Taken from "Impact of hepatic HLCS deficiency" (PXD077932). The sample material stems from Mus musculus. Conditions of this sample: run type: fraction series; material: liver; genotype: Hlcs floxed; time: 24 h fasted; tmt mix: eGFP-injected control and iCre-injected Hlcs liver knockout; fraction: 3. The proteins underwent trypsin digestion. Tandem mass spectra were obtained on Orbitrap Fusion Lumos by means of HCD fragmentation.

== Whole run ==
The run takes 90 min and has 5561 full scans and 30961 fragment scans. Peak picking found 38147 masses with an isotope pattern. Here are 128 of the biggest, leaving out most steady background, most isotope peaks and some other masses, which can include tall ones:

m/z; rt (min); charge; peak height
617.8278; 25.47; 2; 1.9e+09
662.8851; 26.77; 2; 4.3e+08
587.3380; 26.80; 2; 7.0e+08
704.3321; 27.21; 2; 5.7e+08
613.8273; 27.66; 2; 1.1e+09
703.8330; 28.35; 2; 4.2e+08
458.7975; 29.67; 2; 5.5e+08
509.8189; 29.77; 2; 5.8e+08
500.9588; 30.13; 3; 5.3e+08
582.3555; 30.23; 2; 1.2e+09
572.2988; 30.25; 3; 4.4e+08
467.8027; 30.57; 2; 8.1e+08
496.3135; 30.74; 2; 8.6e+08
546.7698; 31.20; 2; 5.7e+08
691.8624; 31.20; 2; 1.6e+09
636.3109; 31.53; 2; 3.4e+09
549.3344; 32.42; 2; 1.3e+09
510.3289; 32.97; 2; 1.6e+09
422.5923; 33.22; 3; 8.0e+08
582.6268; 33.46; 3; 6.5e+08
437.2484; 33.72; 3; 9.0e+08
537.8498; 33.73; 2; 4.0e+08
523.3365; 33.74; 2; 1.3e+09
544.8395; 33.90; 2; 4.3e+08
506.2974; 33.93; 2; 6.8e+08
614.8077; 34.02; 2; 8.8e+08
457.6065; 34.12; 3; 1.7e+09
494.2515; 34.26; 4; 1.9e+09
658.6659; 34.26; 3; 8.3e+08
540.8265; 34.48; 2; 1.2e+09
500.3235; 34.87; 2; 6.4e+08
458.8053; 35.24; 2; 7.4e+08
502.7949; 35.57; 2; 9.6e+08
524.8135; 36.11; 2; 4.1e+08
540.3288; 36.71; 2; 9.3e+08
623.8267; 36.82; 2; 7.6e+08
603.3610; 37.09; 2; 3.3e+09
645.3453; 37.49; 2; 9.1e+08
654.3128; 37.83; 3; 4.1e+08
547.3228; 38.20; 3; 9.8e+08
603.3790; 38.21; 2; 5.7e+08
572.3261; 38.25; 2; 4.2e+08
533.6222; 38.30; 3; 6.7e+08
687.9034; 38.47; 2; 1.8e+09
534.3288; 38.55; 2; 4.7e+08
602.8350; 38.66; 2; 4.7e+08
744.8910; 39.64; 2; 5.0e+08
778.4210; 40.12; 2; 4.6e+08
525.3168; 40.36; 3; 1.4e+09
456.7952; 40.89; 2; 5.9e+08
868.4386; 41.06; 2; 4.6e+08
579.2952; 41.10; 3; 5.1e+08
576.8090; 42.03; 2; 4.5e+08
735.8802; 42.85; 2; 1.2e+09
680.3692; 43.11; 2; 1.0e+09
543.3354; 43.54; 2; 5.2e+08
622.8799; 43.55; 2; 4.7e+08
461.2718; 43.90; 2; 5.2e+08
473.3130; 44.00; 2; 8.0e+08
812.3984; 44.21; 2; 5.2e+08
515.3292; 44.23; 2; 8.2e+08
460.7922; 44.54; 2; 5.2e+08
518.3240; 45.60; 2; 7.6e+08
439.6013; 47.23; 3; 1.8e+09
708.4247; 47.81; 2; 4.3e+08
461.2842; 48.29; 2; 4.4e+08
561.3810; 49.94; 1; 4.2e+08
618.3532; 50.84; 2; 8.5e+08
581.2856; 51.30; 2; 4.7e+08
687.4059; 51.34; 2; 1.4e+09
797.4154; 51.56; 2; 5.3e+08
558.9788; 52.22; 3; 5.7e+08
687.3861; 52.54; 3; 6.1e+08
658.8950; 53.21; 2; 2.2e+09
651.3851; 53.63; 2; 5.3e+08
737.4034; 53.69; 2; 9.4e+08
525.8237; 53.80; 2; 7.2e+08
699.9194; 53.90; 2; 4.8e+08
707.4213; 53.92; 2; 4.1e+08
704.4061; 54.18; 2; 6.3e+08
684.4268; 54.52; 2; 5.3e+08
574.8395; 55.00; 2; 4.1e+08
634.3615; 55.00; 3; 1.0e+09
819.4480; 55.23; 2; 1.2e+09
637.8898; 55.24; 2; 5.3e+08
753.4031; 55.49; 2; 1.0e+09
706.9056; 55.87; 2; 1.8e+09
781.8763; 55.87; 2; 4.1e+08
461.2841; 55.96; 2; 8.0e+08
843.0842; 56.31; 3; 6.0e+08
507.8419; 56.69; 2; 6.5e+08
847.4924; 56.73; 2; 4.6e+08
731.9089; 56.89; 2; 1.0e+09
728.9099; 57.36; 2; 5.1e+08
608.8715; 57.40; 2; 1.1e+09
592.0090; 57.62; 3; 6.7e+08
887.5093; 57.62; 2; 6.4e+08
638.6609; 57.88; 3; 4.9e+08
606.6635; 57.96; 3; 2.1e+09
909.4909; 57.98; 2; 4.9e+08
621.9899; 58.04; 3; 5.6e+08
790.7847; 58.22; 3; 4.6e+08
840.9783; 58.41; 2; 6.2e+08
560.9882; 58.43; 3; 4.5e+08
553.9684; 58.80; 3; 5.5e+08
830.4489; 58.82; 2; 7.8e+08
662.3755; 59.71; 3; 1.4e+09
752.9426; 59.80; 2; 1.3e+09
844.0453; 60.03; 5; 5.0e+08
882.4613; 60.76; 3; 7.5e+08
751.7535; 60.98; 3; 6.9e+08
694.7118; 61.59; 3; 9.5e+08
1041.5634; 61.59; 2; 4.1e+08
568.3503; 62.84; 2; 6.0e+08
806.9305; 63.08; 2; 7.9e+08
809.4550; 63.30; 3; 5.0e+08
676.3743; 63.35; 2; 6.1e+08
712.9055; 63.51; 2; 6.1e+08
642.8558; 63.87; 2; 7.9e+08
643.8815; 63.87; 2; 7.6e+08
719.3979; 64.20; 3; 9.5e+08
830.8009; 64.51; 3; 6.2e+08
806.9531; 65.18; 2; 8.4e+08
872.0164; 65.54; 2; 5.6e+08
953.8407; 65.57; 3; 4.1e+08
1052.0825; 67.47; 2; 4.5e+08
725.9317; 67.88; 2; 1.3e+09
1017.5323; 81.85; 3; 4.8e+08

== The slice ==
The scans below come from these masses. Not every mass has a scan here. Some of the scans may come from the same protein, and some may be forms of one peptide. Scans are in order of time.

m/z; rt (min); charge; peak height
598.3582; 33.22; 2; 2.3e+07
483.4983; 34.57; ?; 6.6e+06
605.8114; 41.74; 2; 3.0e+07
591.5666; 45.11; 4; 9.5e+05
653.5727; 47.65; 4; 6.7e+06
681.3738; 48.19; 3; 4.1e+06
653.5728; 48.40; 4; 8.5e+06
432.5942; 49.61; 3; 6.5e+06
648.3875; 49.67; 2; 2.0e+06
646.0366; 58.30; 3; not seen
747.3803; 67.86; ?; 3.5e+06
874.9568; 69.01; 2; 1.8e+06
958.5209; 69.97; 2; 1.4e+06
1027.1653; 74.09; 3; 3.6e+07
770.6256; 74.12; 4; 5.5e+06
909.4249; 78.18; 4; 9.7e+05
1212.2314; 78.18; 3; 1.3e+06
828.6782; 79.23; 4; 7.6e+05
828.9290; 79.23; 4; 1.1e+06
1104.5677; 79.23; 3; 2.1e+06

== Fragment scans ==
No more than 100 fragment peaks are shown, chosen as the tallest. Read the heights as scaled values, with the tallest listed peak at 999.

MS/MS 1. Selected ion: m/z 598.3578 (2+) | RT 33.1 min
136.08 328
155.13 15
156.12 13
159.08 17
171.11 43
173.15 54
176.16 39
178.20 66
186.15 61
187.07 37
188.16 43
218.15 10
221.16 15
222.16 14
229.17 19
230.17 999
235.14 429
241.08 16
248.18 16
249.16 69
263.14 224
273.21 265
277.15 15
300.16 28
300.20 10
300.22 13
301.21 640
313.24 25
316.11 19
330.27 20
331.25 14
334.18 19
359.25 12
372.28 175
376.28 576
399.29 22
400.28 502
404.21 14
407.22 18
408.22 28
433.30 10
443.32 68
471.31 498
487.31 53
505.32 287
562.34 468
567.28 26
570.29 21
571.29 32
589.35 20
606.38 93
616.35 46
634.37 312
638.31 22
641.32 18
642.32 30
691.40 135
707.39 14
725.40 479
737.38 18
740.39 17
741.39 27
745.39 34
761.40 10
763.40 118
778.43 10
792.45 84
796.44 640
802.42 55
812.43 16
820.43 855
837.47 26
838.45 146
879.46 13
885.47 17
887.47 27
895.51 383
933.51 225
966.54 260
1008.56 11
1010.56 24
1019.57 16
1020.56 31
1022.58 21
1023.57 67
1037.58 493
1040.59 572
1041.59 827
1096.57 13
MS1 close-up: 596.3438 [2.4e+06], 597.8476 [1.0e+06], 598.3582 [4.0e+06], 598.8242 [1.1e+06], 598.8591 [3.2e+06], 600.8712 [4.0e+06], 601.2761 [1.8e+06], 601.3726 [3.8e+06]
Marked peaks: 376.28 is y1 +K[TMT6plex]; 505.32 is y2 +E; 562.34 is y3 +G; 725.40 is y4 +Y; 796.44 is y5 +A; 895.51 is y6 +V; 301.21 is b1 +[TMT6plex]-A; 400.28 is b2 +V; 471.31 is b3 +A; 634.37 is b4 +Y; 691.40 is b5 +G; 359.25 is y1-NH3; 487.31 is y2-H2O; 707.39 is y4-H2O; 778.43 is y5-H2O; 273.21 is a1; 372.28 is a2; 443.32 is a3; 606.38 is a4; 589.35 is parent-H2O++; 159.08 is int(GE-CO); 171.11 is int(VA); 187.07 is int(GE); 334.18 is int(VAY); 136.08 is Y immonium; 230.17 is tag ion
Proposed sequence: [TMT6plex]-AVAYGEK[TMT6plex] - firm, 99%

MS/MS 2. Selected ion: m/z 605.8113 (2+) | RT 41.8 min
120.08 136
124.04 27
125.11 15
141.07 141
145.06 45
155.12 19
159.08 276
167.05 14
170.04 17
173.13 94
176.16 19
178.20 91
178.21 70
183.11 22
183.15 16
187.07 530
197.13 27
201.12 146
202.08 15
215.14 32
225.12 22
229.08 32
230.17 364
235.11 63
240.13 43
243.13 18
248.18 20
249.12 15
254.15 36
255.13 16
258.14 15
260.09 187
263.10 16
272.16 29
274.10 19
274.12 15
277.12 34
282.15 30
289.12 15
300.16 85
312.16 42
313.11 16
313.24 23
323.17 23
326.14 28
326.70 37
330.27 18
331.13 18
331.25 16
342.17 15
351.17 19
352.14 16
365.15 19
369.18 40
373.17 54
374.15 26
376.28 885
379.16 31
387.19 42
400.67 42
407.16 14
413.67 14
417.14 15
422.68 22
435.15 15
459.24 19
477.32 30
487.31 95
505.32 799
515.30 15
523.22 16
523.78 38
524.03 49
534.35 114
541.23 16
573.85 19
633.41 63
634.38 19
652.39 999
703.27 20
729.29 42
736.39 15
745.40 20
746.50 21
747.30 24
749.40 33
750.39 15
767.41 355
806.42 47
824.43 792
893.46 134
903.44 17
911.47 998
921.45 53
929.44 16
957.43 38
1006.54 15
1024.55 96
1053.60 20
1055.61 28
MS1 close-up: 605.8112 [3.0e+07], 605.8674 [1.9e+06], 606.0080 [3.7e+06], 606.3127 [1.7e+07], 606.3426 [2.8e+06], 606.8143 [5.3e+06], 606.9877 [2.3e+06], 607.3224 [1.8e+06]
Marked peaks: 376.28 is y1 +K[TMT6plex]; 505.32 is y2 +E; 652.39 is y3 +F; 767.41 is y4 +D; 824.43 is y5 +G; 911.47 is y6 +S; 1024.55 is y7 +L; 187.07 is b2 +GE; 300.16 is b3 +L; 387.19 is b4 +S; 487.31 is y2-H2O; 634.38 is y3-H2O; 749.40 is y4-H2O; 750.39 is y4-NH3; 806.42 is y5-H2O; 893.46 is y6-H2O; 1006.54 is y7-H2O; 282.15 is b3-H2O; 369.18 is b4-H2O; 541.23 is b6-H2O; 159.08 is a2; 272.16 is a3; 145.06 is int(SG); 173.13 is int(LS-CO); 183.11 is int(LS-H2O); 201.12 is int(LS); 215.14 is int(EL-CO); 225.12 is int(EL-H2O); 235.11 is int(DF-CO); 240.13 is int(LSG-H2O); 243.13 is int(EL); 249.12 is int(FE-CO); 258.14 is int(LSG); 260.09 is int(SGD); 263.10 is int(DF); 277.12 is int(FE); 373.17 is int(LSGD); 407.16 is int(SGDF); 120.08 is F immonium; 230.17 is tag ion
Proposed sequence: GELSGDFEK[TMT6plex] - firm, 99%

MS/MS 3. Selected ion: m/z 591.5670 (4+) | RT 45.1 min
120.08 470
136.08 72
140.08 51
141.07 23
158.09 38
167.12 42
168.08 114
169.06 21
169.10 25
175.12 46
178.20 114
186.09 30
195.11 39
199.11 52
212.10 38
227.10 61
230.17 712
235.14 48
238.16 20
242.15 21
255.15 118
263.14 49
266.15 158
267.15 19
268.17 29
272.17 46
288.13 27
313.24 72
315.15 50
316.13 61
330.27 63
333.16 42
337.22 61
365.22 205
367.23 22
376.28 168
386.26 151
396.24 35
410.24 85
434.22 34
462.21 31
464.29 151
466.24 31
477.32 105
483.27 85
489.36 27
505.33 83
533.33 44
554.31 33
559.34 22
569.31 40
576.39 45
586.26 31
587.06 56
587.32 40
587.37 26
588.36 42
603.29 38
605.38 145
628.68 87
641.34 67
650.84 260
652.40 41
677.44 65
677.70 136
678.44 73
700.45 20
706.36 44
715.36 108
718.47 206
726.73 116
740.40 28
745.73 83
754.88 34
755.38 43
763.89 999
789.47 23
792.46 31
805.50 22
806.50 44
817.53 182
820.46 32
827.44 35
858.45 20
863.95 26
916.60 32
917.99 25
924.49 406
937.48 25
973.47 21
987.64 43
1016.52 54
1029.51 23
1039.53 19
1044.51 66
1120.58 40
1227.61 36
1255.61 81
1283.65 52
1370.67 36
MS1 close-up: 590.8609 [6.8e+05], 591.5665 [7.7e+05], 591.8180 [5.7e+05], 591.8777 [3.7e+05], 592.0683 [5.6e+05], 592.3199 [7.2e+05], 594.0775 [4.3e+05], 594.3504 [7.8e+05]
Marked peaks: 175.12 is y1 +R; 272.17 is y2 +P; 483.27 is y4 +PN; 554.31 is y5 +A; 641.34 is y6 +S; 740.40 is y7 +V; 827.44 is y8 +S; 924.49 is y9 +P; 569.31 is y11++ +GR; 650.84 is y12++ +Y; 715.36 is y13++ +E; 763.89 is y14++ +P; 628.68 is y15+++ +K[TMT6plex]; 677.70 is y16+++ +F; 726.73 is y17+++ +F; 745.73 is y18+++ +G; 186.09 is b2 +QG; 333.16 is b3 +F; 255.15 is y2-NH3; 466.24 is y4-NH3; 1120.58 is y11-NH3; 706.36 is y13-H2O++; 754.88 is y14-H2O++; 755.38 is y14-NH3++; 168.08 is b2-H2O; 169.06 is b2-NH3; 315.15 is b3-H2O; 316.13 is b3-NH3; 462.21 is b4-H2O; 820.46 is b5-NH3; 410.24 is b5-H2O++; 158.09 is a2; 587.06 is parent-H2O++++; 587.32 is parent-NH3++++; 169.10 is int(AP); 199.11 is int(PE-CO); 212.10 is int(PN); 227.10 is int(PE); 505.33 is int(FK[TMT6plex]); 603.29 is int(PEYGR); 652.40 is int(FFK[TMT6plex]); 120.08 is F immonium; 136.08 is Y immonium; 230.17 is tag ion
Proposed sequence: QGFFK[TMT6plex]PEYGRPSVSAPNPR - firm, 99%

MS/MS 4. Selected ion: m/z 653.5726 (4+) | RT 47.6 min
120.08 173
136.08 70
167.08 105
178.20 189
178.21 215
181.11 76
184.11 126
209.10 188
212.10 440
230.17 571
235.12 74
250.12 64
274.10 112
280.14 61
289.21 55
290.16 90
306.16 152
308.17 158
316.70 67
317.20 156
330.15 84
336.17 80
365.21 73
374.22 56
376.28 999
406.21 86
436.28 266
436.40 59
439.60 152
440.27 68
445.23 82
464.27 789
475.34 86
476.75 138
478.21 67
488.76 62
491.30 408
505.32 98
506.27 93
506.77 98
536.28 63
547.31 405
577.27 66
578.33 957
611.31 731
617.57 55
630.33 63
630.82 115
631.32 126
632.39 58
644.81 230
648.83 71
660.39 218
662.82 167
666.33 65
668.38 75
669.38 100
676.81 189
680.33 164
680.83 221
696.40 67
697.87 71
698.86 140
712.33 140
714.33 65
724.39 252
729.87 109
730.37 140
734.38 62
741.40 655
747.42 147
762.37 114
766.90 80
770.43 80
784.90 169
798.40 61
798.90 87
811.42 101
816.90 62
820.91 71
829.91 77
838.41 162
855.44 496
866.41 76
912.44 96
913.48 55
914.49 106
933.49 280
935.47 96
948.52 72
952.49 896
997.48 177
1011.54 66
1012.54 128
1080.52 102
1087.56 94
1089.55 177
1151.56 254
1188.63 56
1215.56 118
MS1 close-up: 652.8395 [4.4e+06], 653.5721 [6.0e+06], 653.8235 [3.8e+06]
Marked peaks: 376.28 is y1 +K[TMT6plex]; 491.30 is y2 +D; 578.33 is y3 +S; 741.40 is y4 +Y; 855.44 is y5 +N; 952.49 is y6 +P; 476.75 is y6++; 1089.55 is y7 +H; 1188.63 is y8 +V; 630.33 is y9++ +A; 698.86 is y10++ +H; 734.38 is y11++ +A; 577.27 is y13+++ +DM[Oxidation]; 317.20 is b1 +[TMT6plex]-S; 464.27 is b2 +F; 611.31 is b3 +M[Oxidation]; 724.39 is b4 +I; 811.42 is b5 +S; 997.48 is b7 +AD; 1215.56 is b9 +M[Oxidation]A; 676.81 is b10++ +H; 712.33 is b11++ +A; 838.41 is y5-NH3; 935.47 is y6-NH3; 536.28 is y7-H2O++; 798.90 is y12-H2O++; 547.31 is b3-CH4SO; 660.39 is b4-CH4SO; 747.42 is b5-CH4SO; 933.49 is b7-CH4SO; 1080.52 is b8-CH4SO; 1151.56 is b9-CH4SO; 289.21 is a1; 436.28 is a2; 696.40 is a4; 181.11 is int(AH-CO); 184.11 is int(PN-CO); 209.10 is int(AH); 212.10 is int(PN); 235.12 is int(HP); 274.10 is int(SAD); 280.14 is int(AHA); 308.17 is int(HAV); 445.23 is int(HAVH); 120.08 is F immonium; 136.08 is Y immonium; 230.17 is tag ion
Proposed sequence: [TMT6plex]-SFM[Oxidation]ISADM[Oxidation]AHAVHPNYSDK[TMT6plex] - firm, 99%

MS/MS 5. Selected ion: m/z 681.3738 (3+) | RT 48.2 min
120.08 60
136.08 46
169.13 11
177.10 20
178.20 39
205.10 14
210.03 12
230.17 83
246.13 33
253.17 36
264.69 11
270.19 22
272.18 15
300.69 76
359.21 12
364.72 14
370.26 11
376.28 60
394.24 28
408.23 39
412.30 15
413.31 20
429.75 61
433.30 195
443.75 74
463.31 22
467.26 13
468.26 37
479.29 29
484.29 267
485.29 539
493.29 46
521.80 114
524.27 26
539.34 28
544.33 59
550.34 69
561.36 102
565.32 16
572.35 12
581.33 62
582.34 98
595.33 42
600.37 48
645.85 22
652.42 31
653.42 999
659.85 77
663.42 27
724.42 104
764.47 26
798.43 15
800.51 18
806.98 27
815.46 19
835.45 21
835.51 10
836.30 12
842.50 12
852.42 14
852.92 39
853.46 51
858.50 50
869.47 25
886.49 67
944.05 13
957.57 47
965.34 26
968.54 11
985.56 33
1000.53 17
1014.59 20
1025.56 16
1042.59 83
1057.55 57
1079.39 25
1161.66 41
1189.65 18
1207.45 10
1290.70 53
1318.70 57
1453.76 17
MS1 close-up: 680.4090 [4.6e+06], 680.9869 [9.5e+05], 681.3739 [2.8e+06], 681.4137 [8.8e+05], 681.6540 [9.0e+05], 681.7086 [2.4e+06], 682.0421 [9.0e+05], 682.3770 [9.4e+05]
Marked peaks: 376.28 is y1 +K[TMT6plex]; 433.30 is y2 +G; 561.36 is y3 +Q; 724.42 is y4 +Y; 853.46 is y5 +E; 1000.53 is y6 +F; 1057.55 is y7 +G; 600.37 is b3 +[TMT6plex]-RVD; 300.69 is b3++; 364.72 is b4++ +Q; 815.46 is b5 +S; 408.23 is b5++; 886.49 is b6 +A; 443.75 is b6++; 985.56 is b7 +V; 493.29 is b7++; 1042.59 is b8 +G; 521.80 is b8++; 1189.65 is b9 +F; 595.33 is b9++; 1318.70 is b10 +E; 659.85 is b10++; 544.33 is y3-NH3; 835.45 is y5-H2O; 798.43 is b5-NH3; 869.47 is b6-NH3; 968.54 is b7-NH3; 1025.56 is b8-NH3; 858.50 is a6; 957.57 is a7; 1014.59 is a8; 1161.66 is a9; 1290.70 is a10; 177.10 is int(GF-CO); 205.10 is int(GF); 120.08 is F immonium; 136.08 is Y immonium; 230.17 is tag ion
Proposed sequence: [TMT6plex]-RVDQSAVGFEYQGK[TMT6plex] - firm, 99%

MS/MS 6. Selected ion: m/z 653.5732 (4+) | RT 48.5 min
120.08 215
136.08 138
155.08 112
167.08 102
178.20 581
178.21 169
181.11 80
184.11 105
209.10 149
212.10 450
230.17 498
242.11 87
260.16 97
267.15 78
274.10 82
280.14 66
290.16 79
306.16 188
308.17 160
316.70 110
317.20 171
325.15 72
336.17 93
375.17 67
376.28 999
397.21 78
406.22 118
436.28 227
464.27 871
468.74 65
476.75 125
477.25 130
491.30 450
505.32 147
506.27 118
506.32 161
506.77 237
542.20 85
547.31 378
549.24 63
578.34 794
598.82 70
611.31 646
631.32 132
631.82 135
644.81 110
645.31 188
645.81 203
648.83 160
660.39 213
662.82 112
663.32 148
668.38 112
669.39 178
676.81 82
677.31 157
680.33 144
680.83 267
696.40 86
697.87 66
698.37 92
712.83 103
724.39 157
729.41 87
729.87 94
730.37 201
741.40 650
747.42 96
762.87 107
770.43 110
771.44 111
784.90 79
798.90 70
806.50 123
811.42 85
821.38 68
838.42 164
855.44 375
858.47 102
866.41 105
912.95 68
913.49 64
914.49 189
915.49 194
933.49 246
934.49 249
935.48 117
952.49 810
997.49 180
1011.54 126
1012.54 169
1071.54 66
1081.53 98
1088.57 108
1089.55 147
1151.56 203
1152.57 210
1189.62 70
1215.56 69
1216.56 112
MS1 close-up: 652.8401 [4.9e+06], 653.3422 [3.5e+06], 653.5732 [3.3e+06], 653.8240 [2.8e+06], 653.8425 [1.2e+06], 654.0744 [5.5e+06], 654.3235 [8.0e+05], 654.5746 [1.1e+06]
The same precursor as scan 4. Shared peaks include that scan's y1, y2, y3, y4, y5, y6, y6++ and y7.
Marked peaks: 376.28 is y1 +K[TMT6plex]; 491.30 is y2 +D; 578.34 is y3 +S; 741.40 is y4 +Y; 855.44 is y5 +N; 952.49 is y6 +P; 476.75 is y6++; 1089.55 is y7 +H; 317.20 is b1 +[TMT6plex]-S; 464.27 is b2 +F; 611.31 is b3 +M[Oxidation]; 724.39 is b4 +I; 811.42 is b5 +S; 997.49 is b7 +AD; 1215.56 is b9 +M[Oxidation]A; 676.81 is b10++ +H; 838.42 is y5-NH3; 934.49 is y6-H2O; 1071.54 is y7-H2O; 798.90 is y12-H2O++; 547.31 is b3-CH4SO; 660.39 is b4-CH4SO; 747.42 is b5-CH4SO; 933.49 is b7-CH4SO; 1151.56 is b9-CH4SO; 821.38 is b13-H2O++; 436.28 is a2; 696.40 is a4; 181.11 is int(AH-CO); 184.11 is int(PN-CO); 209.10 is int(AH); 212.10 is int(PN); 274.10 is int(SAD); 280.14 is int(AHA); 308.17 is int(HAV); 375.17 is int(PNY); 120.08 is F immonium; 136.08 is Y immonium; 230.17 is tag ion; 477.25 is y6++ 13C; 1152.57 is b9-CH4SO 13C
Proposed sequence: [TMT6plex]-SFM[Oxidation]ISADM[Oxidation]AHAVHPNYSDK[TMT6plex] - firm, 99%

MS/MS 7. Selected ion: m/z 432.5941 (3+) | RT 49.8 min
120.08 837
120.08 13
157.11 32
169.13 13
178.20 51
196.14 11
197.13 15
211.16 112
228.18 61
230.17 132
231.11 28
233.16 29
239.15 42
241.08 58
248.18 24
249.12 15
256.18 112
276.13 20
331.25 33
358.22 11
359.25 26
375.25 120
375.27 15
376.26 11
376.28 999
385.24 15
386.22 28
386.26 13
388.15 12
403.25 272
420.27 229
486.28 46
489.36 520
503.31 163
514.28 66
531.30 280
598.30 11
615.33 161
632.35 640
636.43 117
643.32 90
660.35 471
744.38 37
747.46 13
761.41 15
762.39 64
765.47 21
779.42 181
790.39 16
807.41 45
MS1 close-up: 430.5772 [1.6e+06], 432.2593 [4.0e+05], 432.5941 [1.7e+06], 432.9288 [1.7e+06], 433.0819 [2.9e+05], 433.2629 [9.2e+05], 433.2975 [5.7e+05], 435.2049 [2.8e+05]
Marked peaks: 376.28 is y1 +K[TMT6plex]; 489.36 is y2 +I; 636.43 is y3 +F; 765.47 is y4 +E; 256.18 is b2 +RV; 403.25 is b3 +F; 531.30 is b4 +Q; 660.35 is b5 +E; 807.41 is b6 +F; 359.25 is y1-NH3; 747.46 is y4-H2O; 239.15 is b2-NH3; 120.08 is b2-NH3++; 385.24 is b3-H2O; 386.22 is b3-NH3; 514.28 is b4-NH3; 643.32 is b5-NH3; 790.39 is b6-NH3; 228.18 is a2; 375.25 is a3; 503.31 is a4; 632.35 is a5; 779.42 is a6; 276.13 is int(FQ); 230.17 is tag ion
Proposed sequence: RVFQEFIK[TMT6plex] - firm, 99%

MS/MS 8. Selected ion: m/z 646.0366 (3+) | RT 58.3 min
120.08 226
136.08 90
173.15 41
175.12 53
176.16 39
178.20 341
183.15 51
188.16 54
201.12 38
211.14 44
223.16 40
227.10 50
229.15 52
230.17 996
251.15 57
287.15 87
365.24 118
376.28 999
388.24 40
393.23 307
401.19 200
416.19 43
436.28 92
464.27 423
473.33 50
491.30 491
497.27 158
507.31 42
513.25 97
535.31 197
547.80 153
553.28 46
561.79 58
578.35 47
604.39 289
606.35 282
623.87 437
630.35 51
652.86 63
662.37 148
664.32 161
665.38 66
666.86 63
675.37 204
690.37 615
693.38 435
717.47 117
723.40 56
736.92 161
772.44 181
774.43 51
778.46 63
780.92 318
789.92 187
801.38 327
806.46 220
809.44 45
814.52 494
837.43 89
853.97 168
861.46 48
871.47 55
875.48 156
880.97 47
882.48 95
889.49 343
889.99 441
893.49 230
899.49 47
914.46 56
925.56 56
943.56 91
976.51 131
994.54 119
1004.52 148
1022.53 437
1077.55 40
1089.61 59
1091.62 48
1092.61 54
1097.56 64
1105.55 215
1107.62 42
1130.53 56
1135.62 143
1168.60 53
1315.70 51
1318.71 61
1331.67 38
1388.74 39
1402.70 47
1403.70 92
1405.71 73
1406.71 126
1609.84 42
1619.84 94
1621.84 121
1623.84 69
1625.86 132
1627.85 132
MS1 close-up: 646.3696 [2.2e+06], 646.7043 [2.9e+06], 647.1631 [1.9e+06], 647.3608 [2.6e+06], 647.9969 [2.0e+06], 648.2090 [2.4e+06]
Marked peaks: 376.28 is y1 +K[TMT6plex]; 491.30 is y2 +D; 604.39 is y3 +I; 717.47 is y4 +L; 814.52 is y5 +P; 943.56 is y6 +E; 623.87 is y8++ +FR; 736.92 is y10++ +PE; 772.44 is y11++ +A; 393.23 is b1 +[TMT6plex]-Y; 464.27 is b2 +A; 690.37 is b4 +PE; 837.43 is b5 +F; 497.27 is b6++ +R; 561.79 is b7++ +E; 666.86 is b9++ +PL; 723.40 is b10++ +I; 780.92 is b11++ +D; 925.56 is y6-H2O; 976.51 is b6-NH3; 1105.55 is b7-NH3; 553.28 is b7-NH3++; 1315.70 is b9-NH3; 365.24 is a1; 436.28 is a2; 662.37 is a4; 809.44 is a5; 183.15 is int(PL-CO); 211.14 is int(PL); 227.10 is int(PE); 120.08 is F immonium; 136.08 is Y immonium; 230.17 is tag ion
Proposed sequence: [TMT6plex]-YAPEFREPLIDK[TMT6plex] - firm, 99%

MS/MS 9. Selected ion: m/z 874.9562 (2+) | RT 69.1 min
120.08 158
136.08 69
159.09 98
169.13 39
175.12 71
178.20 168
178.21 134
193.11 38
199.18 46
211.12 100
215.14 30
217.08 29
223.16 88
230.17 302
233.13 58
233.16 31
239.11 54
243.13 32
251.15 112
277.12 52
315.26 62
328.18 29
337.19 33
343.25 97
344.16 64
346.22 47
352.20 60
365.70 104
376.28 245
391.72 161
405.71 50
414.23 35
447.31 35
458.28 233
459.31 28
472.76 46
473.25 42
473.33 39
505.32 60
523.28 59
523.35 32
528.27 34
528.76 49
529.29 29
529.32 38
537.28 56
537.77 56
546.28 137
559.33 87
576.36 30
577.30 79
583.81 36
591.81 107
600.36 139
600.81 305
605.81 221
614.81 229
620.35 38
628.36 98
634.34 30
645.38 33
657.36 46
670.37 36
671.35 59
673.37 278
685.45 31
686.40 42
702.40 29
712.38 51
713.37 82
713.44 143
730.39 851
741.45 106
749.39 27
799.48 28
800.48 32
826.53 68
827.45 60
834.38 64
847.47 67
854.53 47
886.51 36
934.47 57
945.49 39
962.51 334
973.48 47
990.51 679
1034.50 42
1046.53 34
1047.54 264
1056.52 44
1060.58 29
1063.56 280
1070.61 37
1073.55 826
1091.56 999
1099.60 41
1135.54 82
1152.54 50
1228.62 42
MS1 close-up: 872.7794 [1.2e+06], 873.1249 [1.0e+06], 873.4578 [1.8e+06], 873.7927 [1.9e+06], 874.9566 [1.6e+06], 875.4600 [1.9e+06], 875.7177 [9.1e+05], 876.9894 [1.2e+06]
Marked peaks: 343.25 is b1 +[TMT6plex]-L; 458.28 is b2 +D; 559.33 is b3 +T; 673.37 is b4 +N; 730.39 is b5 +G; 827.45 is b6 +P; 990.51 is b7 +Y; 1091.56 is b8 +T; 1228.62 is b9 +H; 614.81 is b9++; 671.35 is b10++ +L; 277.12 is y2-H2O; 712.38 is b5-H2O; 713.37 is b5-NH3; 973.48 is b7-NH3; 1073.55 is b8-H2O; 605.81 is b9-H2O++; 315.26 is a1; 645.38 is a4; 702.40 is a5; 962.51 is a7; 1063.56 is a8; 211.12 is int(TH-CO); 215.14 is int(IE-CO); 217.08 is int(DT); 223.16 is int(HL-CO); 239.11 is int(TH); 243.13 is int(IE); 251.15 is int(HL); 352.20 is int(THL); 120.08 is F immonium; 136.08 is Y immonium; 230.17 is tag ion
Proposed sequence: [TMT6plex]-LDTNGPYTHLIEF - good, 90%

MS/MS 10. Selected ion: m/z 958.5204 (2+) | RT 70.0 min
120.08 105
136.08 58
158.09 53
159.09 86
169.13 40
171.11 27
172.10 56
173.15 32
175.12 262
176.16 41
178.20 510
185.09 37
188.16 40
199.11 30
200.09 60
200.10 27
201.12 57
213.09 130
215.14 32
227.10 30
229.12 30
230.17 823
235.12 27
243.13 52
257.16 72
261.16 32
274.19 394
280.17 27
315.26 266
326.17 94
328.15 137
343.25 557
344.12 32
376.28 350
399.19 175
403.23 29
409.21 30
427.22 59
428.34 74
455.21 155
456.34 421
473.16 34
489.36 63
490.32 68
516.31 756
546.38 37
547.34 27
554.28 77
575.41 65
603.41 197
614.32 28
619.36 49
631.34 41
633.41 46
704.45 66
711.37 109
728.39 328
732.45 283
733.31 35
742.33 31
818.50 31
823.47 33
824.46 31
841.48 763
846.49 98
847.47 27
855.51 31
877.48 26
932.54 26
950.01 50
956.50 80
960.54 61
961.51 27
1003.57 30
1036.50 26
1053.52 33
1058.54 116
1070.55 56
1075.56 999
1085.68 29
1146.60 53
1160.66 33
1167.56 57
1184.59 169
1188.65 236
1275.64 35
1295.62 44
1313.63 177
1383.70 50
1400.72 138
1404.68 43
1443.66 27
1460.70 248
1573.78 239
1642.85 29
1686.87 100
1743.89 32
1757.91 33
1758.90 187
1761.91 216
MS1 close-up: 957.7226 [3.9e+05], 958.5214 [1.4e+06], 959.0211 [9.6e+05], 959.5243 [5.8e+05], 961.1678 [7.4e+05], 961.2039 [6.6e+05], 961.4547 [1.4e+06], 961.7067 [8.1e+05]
Marked peaks: 175.12 is y1 +R; 274.19 is y2 +V; 403.23 is y3 +E; 516.31 is y4 +L; 631.34 is y5 +D; 728.39 is y6 +P; 841.48 is y7 +I; 956.50 is y8 +D; 1070.55 is y9 +N; 1184.59 is y10 +N; 1313.63 is y11 +E; 1460.70 is y12 +F; 1573.78 is y13 +L; 343.25 is b1 +[TMT6plex]-L; 456.34 is b2 +L; 603.41 is b3 +F; 732.45 is b4 +E; 846.49 is b5 +N; 960.54 is b6 +N; 1075.56 is b7 +D; 1188.65 is b8 +I; 1400.72 is b10 +PD; 1642.85 is b12 +LE; 158.09 is y1-NH3; 257.16 is y2-NH3; 614.32 is y5-NH3; 711.37 is y6-NH3; 823.47 is y7-H2O; 824.46 is y7-NH3; 1053.52 is y9-NH3; 1167.56 is y10-NH3; 1295.62 is y11-H2O; 1443.66 is y12-NH3; 1058.54 is b7-NH3; 1383.70 is b10-NH3; 315.26 is a1; 428.34 is a2; 575.41 is a3; 704.45 is a4; 818.50 is a5; 932.54 is a6; 950.01 is parent-NH3++; 185.09 is int(PD-CO); 201.12 is int(DI-CO); 213.09 is int(PD); 215.14 is int(LE-CO); 229.12 is int(DI); 243.13 is int(LE); 261.16 is int(LF); 326.17 is int(DIP); 344.12 is int(NND); 455.21 is int(PDLE); 473.16 is int(ENND); 554.28 is int(PDLEV); 120.08 is F immonium; 230.17 is tag ion
Proposed sequence: [TMT6plex]-LLFENNDIPDLEVR - firm, 99%

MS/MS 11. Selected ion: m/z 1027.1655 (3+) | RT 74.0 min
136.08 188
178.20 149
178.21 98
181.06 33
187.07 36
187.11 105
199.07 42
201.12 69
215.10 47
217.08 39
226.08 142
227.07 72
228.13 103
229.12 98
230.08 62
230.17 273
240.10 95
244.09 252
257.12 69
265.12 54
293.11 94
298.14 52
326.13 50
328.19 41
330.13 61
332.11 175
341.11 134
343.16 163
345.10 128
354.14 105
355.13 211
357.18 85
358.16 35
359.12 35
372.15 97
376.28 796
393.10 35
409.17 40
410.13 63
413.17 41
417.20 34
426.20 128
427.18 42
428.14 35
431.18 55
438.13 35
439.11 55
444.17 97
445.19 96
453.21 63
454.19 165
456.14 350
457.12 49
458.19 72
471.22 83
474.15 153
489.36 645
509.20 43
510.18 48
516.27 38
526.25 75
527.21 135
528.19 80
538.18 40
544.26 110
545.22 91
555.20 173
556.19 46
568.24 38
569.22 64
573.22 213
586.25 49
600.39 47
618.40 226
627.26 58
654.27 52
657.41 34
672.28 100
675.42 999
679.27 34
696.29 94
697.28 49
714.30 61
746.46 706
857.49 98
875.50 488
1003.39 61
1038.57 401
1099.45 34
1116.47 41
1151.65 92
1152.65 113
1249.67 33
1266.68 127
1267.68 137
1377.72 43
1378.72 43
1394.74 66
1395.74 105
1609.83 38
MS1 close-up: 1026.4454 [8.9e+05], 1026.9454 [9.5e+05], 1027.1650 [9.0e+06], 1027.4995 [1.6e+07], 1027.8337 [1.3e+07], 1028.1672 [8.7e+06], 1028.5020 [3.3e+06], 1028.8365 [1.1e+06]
Marked peaks: 376.28 is y1 +K[TMT6plex]; 489.36 is y2 +L; 618.40 is y3 +E; 675.42 is y4 +G; 746.46 is y5 +A; 875.50 is y6 +E; 1038.57 is y7 +Y; 1151.65 is y8 +L; 1266.68 is y9 +D; 1394.74 is y10 +Q; 244.09 is b2 +EN; 359.12 is b3 +D; 474.15 is b4 +D; 573.22 is b5 +V; 672.28 is b6 +V; 1003.39 is b9 +SED; 1116.47 is b10 +L; 600.39 is y3-H2O; 657.41 is y4-H2O; 857.49 is y6-H2O; 1377.72 is y10-NH3; 226.08 is b2-H2O; 227.07 is b2-NH3; 341.11 is b3-H2O; 456.14 is b4-H2O; 457.12 is b4-NH3; 555.20 is b5-H2O; 556.19 is b5-NH3; 654.27 is b6-H2O; 545.22 is a5; 187.07 is int(GE); 187.11 is int(VS); 199.07 is int(SE-H2O); 201.12 is int(DL-CO); 215.10 is int(DV); 217.08 is int(SE); 228.13 is int(VQ); 229.12 is int(DL); 230.08 is int(ND); 257.12 is int(QQ); 265.12 is int(YE-CO); 293.11 is int(YE); 328.19 is int(DLV); 330.13 is int(DDV); 332.11 is int(SED); 343.16 is int(QDV); 345.10 is int(NDD); 357.18 is int(QDL); 358.16 is int(EDL); 372.15 is int(QQD); 431.18 is int(VSED); 444.17 is int(NDDV); 445.19 is int(SEDL); 458.19 is int(DVQD); 471.22 is int(VQQD); 136.08 is Y immonium; 230.17 is tag ion; 1152.65 is y8 13C; 1267.68 is y9 13C; 1378.72 is y10-NH3 13C; 1395.74 is y10 13C
Proposed sequence: ENDDVVSEDLVQQDVQDLYEAGELK[TMT6plex] - firm, 99%

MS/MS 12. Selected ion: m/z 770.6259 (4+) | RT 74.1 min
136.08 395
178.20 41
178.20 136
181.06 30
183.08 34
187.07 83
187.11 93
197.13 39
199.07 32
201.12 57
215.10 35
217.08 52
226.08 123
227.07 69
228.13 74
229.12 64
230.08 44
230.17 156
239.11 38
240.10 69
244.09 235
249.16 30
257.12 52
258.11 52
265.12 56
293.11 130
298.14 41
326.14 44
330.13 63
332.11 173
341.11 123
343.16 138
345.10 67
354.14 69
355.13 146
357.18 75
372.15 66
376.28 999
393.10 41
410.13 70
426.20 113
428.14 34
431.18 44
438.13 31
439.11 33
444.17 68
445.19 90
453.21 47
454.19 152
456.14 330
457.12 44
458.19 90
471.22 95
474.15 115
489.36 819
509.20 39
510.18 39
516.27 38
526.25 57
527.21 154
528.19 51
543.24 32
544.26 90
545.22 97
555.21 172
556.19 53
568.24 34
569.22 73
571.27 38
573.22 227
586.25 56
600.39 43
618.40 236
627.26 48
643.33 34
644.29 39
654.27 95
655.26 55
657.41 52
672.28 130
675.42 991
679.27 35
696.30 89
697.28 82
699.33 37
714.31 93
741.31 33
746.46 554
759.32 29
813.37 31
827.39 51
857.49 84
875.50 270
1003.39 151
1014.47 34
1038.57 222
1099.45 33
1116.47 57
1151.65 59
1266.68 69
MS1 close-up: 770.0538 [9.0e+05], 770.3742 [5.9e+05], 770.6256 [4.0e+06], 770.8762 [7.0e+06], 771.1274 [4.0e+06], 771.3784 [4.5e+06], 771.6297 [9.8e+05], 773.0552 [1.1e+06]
The same neutral mass as scan 11, at another charge and at about the same time. Recurring here: that scan's y2, y3, y4, y5, y6, y7, y8 and y9.
Marked peaks: 376.28 is y1 +K[TMT6plex]; 489.36 is y2 +L; 618.40 is y3 +E; 675.42 is y4 +G; 746.46 is y5 +A; 875.50 is y6 +E; 1038.57 is y7 +Y; 1151.65 is y8 +L; 1266.68 is y9 +D; 244.09 is b2 +EN; 474.15 is b4 +DD; 573.22 is b5 +V; 672.28 is b6 +V; 759.32 is b7 +S; 1003.39 is b9 +ED; 1116.47 is b10 +L; 600.39 is y3-H2O; 657.41 is y4-H2O; 857.49 is y6-H2O; 226.08 is b2-H2O; 227.07 is b2-NH3; 341.11 is b3-H2O; 456.14 is b4-H2O; 457.12 is b4-NH3; 555.21 is b5-H2O; 556.19 is b5-NH3; 654.27 is b6-H2O; 655.26 is b6-NH3; 741.31 is b7-H2O; 1099.45 is b10-NH3; 545.22 is a5; 644.29 is a6; 187.07 is int(GE); 187.11 is int(VS); 199.07 is int(SE-H2O); 201.12 is int(DL-CO); 215.10 is int(DV); 217.08 is int(SE); 228.13 is int(VQ); 229.12 is int(DL); 230.08 is int(ND); 240.10 is int(EAG-H2O); 257.12 is int(QQ); 258.11 is int(EAG); 265.12 is int(YE-CO); 293.11 is int(YE); 330.13 is int(DDV); 332.11 is int(SED); 343.16 is int(QDV); 345.10 is int(NDD); 357.18 is int(QDL); 372.15 is int(QQD); 431.18 is int(VSED); 444.17 is int(NDDV); 445.19 is int(SEDL); 458.19 is int(DVQD); 471.22 is int(VQQD); 136.08 is Y immonium; 230.17 is tag ion
Proposed sequence: ENDDVVSEDLVQQDVQDLYEAGELK[TMT6plex] - firm, 99%

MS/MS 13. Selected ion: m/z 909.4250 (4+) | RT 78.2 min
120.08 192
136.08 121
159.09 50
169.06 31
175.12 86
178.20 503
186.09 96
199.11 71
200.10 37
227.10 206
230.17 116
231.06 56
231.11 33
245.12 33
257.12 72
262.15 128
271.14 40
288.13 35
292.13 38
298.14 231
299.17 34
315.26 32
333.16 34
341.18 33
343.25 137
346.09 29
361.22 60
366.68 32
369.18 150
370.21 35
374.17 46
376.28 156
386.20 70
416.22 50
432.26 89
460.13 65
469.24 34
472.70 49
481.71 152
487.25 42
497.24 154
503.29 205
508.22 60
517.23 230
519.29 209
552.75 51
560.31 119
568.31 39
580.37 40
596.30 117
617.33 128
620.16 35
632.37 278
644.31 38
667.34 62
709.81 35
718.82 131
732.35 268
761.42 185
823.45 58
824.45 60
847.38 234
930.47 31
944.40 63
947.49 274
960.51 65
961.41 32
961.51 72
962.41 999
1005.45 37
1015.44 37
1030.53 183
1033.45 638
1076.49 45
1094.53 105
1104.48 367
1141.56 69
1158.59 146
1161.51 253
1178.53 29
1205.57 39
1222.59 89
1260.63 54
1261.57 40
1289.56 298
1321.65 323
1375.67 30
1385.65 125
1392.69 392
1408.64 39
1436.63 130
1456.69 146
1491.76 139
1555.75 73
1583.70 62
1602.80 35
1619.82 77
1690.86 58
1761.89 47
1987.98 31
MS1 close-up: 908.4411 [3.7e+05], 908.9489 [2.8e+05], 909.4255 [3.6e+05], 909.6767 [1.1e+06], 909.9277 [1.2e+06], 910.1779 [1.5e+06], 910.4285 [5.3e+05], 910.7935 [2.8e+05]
Marked peaks: 175.12 is y1 +R; 262.15 is y2 +S; 361.22 is y3 +V; 432.26 is y4 +A; 519.29 is y5 +S; 632.37 is y6 +L; 761.42 is y7 +E; 947.49 is y8 +W; 1094.53 is y9 +M[Oxidation]; 1222.59 is y10 +Q; 1385.65 is y11 +Y; 1456.69 is y12 +A; 1555.75 is y13 +V; 343.25 is b1 +[TMT6plex]-L; 503.29 is b2 +C[Carbamidomethyl]; 560.31 is b3 +G; 617.33 is b4 +G; 732.35 is b5 +D; 847.38 is b6 +D; 962.41 is b7 +D; 1033.45 is b8 +A; 1104.48 is b9 +A; 1161.51 is b10 +G; 1289.56 is b11 +Q; 1436.63 is b12 +F; 1583.70 is b13 +F; 245.12 is y2-NH3; 930.47 is y8-NH3; 1030.53 is y9-CH4SO; 1158.59 is y10-CH4SO; 1205.57 is y10-NH3; 1321.65 is y11-CH4SO; 1392.69 is y12-CH4SO; 1491.76 is y13-CH4SO; 1619.82 is y14-CH4SO; 1690.86 is y15-CH4SO; 1761.89 is y16-CH4SO; 1987.98 is y18-CH4SO; 944.40 is b7-H2O; 1015.44 is b8-H2O; 315.26 is a1; 1005.45 is a8; 1076.49 is a9; 1261.57 is a11; 1408.64 is a12; 186.09 is int(GQ); 199.11 is int(PE-CO); 200.10 is int(AQ); 227.10 is int(PE); 231.06 is int(DD); 257.12 is int(AGQ); 271.14 is int(AAQ); 292.13 is int(YQ); 298.14 is int(PEA); 299.17 is int(AQV); 333.16 is int(GQF); 346.09 is int(DDD); 369.18 is int(PEAA); 370.21 is int(AAQV); 374.17 is int(FPE); 497.24 is int(PEAAQ); 596.30 is int(PEAAQV); 120.08 is F immonium; 136.08 is Y immonium; 159.09 is W immonium; 230.17 is tag ion
Proposed sequence: [TMT6plex]-LC[Carbamidomethyl]GGDDDAAGQFFPEAAQVAYQM[Oxidation]WELSAVSR - firm, 99%

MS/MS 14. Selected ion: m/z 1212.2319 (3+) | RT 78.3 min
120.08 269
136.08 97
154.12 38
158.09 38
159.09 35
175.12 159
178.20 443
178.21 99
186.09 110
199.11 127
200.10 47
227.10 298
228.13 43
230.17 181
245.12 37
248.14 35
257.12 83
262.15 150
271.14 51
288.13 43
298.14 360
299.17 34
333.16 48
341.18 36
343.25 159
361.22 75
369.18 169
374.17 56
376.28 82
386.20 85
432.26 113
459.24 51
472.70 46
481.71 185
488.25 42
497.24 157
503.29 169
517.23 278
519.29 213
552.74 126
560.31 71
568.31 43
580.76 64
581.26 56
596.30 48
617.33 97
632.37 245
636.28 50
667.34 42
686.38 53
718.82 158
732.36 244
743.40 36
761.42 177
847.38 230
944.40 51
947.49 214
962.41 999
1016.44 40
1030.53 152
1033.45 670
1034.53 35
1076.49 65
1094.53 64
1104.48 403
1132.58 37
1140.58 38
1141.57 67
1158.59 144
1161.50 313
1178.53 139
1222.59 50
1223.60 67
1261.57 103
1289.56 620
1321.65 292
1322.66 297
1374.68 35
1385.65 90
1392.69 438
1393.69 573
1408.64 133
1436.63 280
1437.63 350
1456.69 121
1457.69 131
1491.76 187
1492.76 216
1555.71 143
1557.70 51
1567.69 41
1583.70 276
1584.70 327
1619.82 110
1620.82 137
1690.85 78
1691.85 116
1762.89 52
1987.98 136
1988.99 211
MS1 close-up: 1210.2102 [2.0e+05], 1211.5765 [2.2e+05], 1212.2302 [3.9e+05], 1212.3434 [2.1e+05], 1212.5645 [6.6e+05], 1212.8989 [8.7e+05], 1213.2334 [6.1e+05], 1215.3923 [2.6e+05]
The same neutral mass as scan 13, in a different charge state and at about the same time. Recurring here: that scan's y5, y6, y7, y8, y9, y10, y11 and y12.
Marked peaks: 175.12 is y1 +R; 262.15 is y2 +S; 361.22 is y3 +V; 432.26 is y4 +A; 519.29 is y5 +S; 632.37 is y6 +L; 761.42 is y7 +E; 947.49 is y8 +W; 1094.53 is y9 +M[Oxidation]; 1222.59 is y10 +Q; 1385.65 is y11 +Y; 1456.69 is y12 +A; 343.25 is b1 +[TMT6plex]-L; 503.29 is b2 +C[Carbamidomethyl]; 560.31 is b3 +G; 617.33 is b4 +G; 732.36 is b5 +D; 847.38 is b6 +D; 962.41 is b7 +D; 1033.45 is b8 +A; 1104.48 is b9 +A; 1161.50 is b10 +G; 1289.56 is b11 +Q; 1436.63 is b12 +F; 1583.70 is b13 +F; 158.09 is y1-NH3; 245.12 is y2-NH3; 743.40 is y7-H2O; 1030.53 is y9-CH4SO; 1158.59 is y10-CH4SO; 1321.65 is y11-CH4SO; 1392.69 is y12-CH4SO; 1491.76 is y13-CH4SO; 1619.82 is y14-CH4SO; 1690.85 is y15-CH4SO; 1987.98 is y18-CH4SO; 1557.70 is y29-H2O++; 944.40 is b7-H2O; 1076.49 is a9; 1261.57 is a11; 1408.64 is a12; 1555.71 is a13; 186.09 is int(GQ); 199.11 is int(PE-CO); 200.10 is int(AQ); 227.10 is int(PE); 228.13 is int(QV); 257.12 is int(AGQ); 271.14 is int(AAQ); 298.14 is int(PEA); 299.17 is int(AQV); 333.16 is int(GQF); 369.18 is int(PEAA); 374.17 is int(FPE); 497.24 is int(PEAAQ); 596.30 is int(PEAAQV); 120.08 is F immonium; 136.08 is Y immonium; 159.09 is W immonium; 230.17 is tag ion; 1223.60 is y10 13C; 1322.66 is y11-CH4SO 13C; 1393.69 is y12-CH4SO 13C; 1437.63 is b12 13C; 1457.69 is y12 13C; 1492.76 is y13-CH4SO 13C; 1584.70 is b13 13C; 1620.82 is y14-CH4SO 13C; 1691.85 is y15-CH4SO 13C; 1988.99 is y18-CH4SO 13C
Proposed sequence: [TMT6plex]-LC[Carbamidomethyl]GGDDDAAGQFFPEAAQVAYQM[Oxidation]WELSAVSR - firm, 99%

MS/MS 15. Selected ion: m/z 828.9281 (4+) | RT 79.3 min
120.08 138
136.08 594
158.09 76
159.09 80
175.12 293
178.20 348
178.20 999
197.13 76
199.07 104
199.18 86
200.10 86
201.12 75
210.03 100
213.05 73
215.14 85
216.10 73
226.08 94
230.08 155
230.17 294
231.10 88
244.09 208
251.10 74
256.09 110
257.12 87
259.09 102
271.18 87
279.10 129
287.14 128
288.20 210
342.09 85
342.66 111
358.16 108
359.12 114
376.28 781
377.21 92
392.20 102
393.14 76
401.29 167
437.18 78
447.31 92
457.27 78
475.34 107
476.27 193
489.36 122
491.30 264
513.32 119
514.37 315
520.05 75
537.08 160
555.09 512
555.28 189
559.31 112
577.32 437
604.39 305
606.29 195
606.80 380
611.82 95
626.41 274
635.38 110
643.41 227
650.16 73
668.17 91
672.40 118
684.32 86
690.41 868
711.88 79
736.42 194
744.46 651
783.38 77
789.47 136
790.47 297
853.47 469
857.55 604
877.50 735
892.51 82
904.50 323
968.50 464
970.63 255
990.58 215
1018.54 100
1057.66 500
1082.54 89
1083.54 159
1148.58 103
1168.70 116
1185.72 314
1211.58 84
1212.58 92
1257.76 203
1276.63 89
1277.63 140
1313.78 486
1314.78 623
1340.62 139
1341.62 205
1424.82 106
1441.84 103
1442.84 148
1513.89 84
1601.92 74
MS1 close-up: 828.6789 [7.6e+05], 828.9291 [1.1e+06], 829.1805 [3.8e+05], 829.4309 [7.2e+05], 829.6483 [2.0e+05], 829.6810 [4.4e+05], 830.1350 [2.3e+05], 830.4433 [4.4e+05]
Marked peaks: 175.12 is y1 +R; 288.20 is y2 +L; 401.29 is y3 +I; 514.37 is y4 +L; 643.41 is y5 +E; 744.46 is y6 +T; 857.55 is y7 +L; 970.63 is y8 +L; 1057.66 is y9 +S; 1185.72 is y10 +Q; 1313.78 is y12 +GA; 1441.84 is y13 +Q; 377.21 is b1 +[TMT6plex]-M[Oxidation]; 476.27 is b2 +V; 577.32 is b3 +T; 690.41 is b4 +L; 853.47 is b5 +Y; 968.50 is b6 +D; 1082.54 is b7 +N; 1211.58 is b8 +E; 1340.62 is b9 +E; 158.09 is y1-NH3; 271.18 is y2-NH3; 1168.70 is y10-NH3; 1424.82 is y13-NH3; 513.32 is b3-CH4SO; 559.31 is b3-H2O; 626.41 is b4-CH4SO; 672.40 is b4-H2O; 789.47 is b5-CH4SO; 904.50 is b6-CH4SO; 1018.54 is b7-CH4SO; 1276.63 is b9-CH4SO; 257.12 is int(AQG); 287.14 is int(SAQ); 358.16 is int(EEV); 359.12 is int(DNE); 393.14 is int(YDN); 457.27 is int(LLTE); 136.08 is Y immonium; 230.17 is tag ion; 790.47 is b5-CH4SO 13C; 1083.54 is b7 13C; 1212.58 is b8 13C; 1277.63 is b9-CH4SO 13C; 1314.78 is y12 13C; 1341.62 is b9 13C; 1442.84 is y13 13C
Proposed sequence: [TMT6plex]-M[Oxidation]VTLYDNEEVGSESAQGAQSLLTELILR as its M+1 isotope - firm, 99%

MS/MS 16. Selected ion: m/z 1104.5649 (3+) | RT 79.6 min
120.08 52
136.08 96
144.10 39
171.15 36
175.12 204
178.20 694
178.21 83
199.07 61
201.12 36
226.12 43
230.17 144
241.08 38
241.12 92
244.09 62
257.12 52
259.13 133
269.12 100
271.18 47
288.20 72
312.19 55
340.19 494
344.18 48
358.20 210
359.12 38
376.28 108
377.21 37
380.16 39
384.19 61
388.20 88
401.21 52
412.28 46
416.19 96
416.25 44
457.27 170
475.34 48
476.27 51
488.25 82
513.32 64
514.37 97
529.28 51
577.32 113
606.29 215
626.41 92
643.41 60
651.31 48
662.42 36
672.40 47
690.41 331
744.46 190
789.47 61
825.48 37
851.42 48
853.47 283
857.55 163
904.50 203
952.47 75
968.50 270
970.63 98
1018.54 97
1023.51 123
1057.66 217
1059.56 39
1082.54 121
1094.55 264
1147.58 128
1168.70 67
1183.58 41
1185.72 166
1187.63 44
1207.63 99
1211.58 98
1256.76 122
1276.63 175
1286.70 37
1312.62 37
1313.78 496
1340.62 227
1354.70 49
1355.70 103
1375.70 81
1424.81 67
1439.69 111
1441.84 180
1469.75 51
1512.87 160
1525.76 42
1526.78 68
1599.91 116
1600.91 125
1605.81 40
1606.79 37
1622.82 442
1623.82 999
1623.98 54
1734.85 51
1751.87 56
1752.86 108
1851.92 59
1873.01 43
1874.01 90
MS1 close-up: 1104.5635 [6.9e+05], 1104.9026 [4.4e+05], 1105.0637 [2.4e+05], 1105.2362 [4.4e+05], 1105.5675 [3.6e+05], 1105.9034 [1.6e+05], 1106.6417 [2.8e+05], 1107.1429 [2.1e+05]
Marked peaks: 175.12 is y1 +R; 288.20 is y2 +L; 514.37 is y4 +LI; 643.41 is y5 +E; 744.46 is y6 +T; 857.55 is y7 +L; 970.63 is y8 +L; 1057.66 is y9 +S; 1185.72 is y10 +Q; 1256.76 is y11 +A; 1313.78 is y12 +G; 1441.84 is y13 +Q; 1512.87 is y14 +A; 1599.91 is y15 +S; 1873.01 is y18 +GSE; 377.21 is b1 +[TMT6plex]-M[Oxidation]; 476.27 is b2 +V; 577.32 is b3 +T; 690.41 is b4 +L; 853.47 is b5 +Y; 968.50 is b6 +D; 1082.54 is b7 +N; 1211.58 is b8 +E; 1340.62 is b9 +E; 1439.69 is b10 +V; 271.18 is y2-NH3; 1168.70 is y10-NH3; 1424.81 is y13-NH3; 412.28 is b2-CH4SO; 513.32 is b3-CH4SO; 626.41 is b4-CH4SO; 672.40 is b4-H2O; 789.47 is b5-CH4SO; 904.50 is b6-CH4SO; 1018.54 is b7-CH4SO; 1147.58 is b8-CH4SO; 1276.63 is b9-CH4SO; 1375.70 is b10-CH4SO; 662.42 is a4; 825.48 is a5; 1183.58 is a8; 257.12 is int(AQG); 344.18 is int(LTE); 359.12 is int(DNE); 457.27 is int(LLTE); 136.08 is Y immonium; 230.17 is tag ion; 1600.91 is y15 13C; 1874.01 is y18 13C
Proposed sequence: [TMT6plex]-M[Oxidation]VTLYDNEEVGSESAQGAQSLLTELILR - firm, 99%

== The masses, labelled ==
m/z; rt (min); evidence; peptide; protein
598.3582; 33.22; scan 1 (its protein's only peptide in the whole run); [TMT6plex]-AVAYGEK[TMT6plex]; Siae (rests on one peptide)
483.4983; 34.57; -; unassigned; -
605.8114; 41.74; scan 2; GELSGDFEK[TMT6plex]; Anxa6
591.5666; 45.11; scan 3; QGFFK[TMT6plex]PEYGRPSVSAPNPR; Vars1
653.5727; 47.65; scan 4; [TMT6plex]-SFM[Oxidation]ISADM[Oxidation]AHAVHPNYSDK[TMT6plex]; Dnpep
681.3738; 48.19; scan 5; [TMT6plex]-RVDQSAVGFEYQGK[TMT6plex]; Cttn
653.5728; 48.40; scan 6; [TMT6plex]-SFM[Oxidation]ISADM[Oxidation]AHAVHPNYSDK[TMT6plex]; Dnpep
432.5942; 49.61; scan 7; RVFQEFIK[TMT6plex]; Anxa6
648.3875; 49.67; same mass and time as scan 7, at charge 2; RVFQEFIK[TMT6plex]; Anxa6
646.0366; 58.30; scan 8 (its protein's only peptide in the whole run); [TMT6plex]-YAPEFREPLIDK[TMT6plex]; Mrps7 (rests on one peptide)
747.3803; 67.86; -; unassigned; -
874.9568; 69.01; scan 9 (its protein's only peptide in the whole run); [TMT6plex]-LDTNGPYTHLIEF; Dtd2 (rests on one peptide)
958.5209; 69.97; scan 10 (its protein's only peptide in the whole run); [TMT6plex]-LLFENNDIPDLEVR; Ifit1 (rests on one peptide)
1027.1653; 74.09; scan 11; ENDDVVSEDLVQQDVQDLYEAGELK[TMT6plex]; Anxa6
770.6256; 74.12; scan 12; ENDDVVSEDLVQQDVQDLYEAGELK[TMT6plex]; Anxa6
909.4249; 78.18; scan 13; [TMT6plex]-LC[Carbamidomethyl]GGDDDAAGQFFPEAAQVAYQM[Oxidation]WELSAVSR; Anxa6
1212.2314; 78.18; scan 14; [TMT6plex]-LC[Carbamidomethyl]GGDDDAAGQFFPEAAQVAYQM[Oxidation]WELSAVSR; Anxa6
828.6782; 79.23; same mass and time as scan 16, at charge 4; [TMT6plex]-M[Oxidation]VTLYDNEEVGSESAQGAQSLLTELILR; Dnpep
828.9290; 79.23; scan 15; [TMT6plex]-M[Oxidation]VTLYDNEEVGSESAQGAQSLLTELILR as its M+1 isotope; Dnpep
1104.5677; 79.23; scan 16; [TMT6plex]-M[Oxidation]VTLYDNEEVGSESAQGAQSLLTELILR; Dnpep

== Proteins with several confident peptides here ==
- Scans 2, 7, 11, 12, 13 and 14: 4 peptides of Annexin A6 (Anxa6, P14824). These scans cover residues 167-191, 232-240, 320-350 and 561-568 of its 673 residues.
- Scans 4, 6, 15 and 16: 2 peptides of Aspartyl aminopeptidase (Dnpep, Q9Z2W0). These scans cover residues 292-319 and 338-356 of its 473 residues.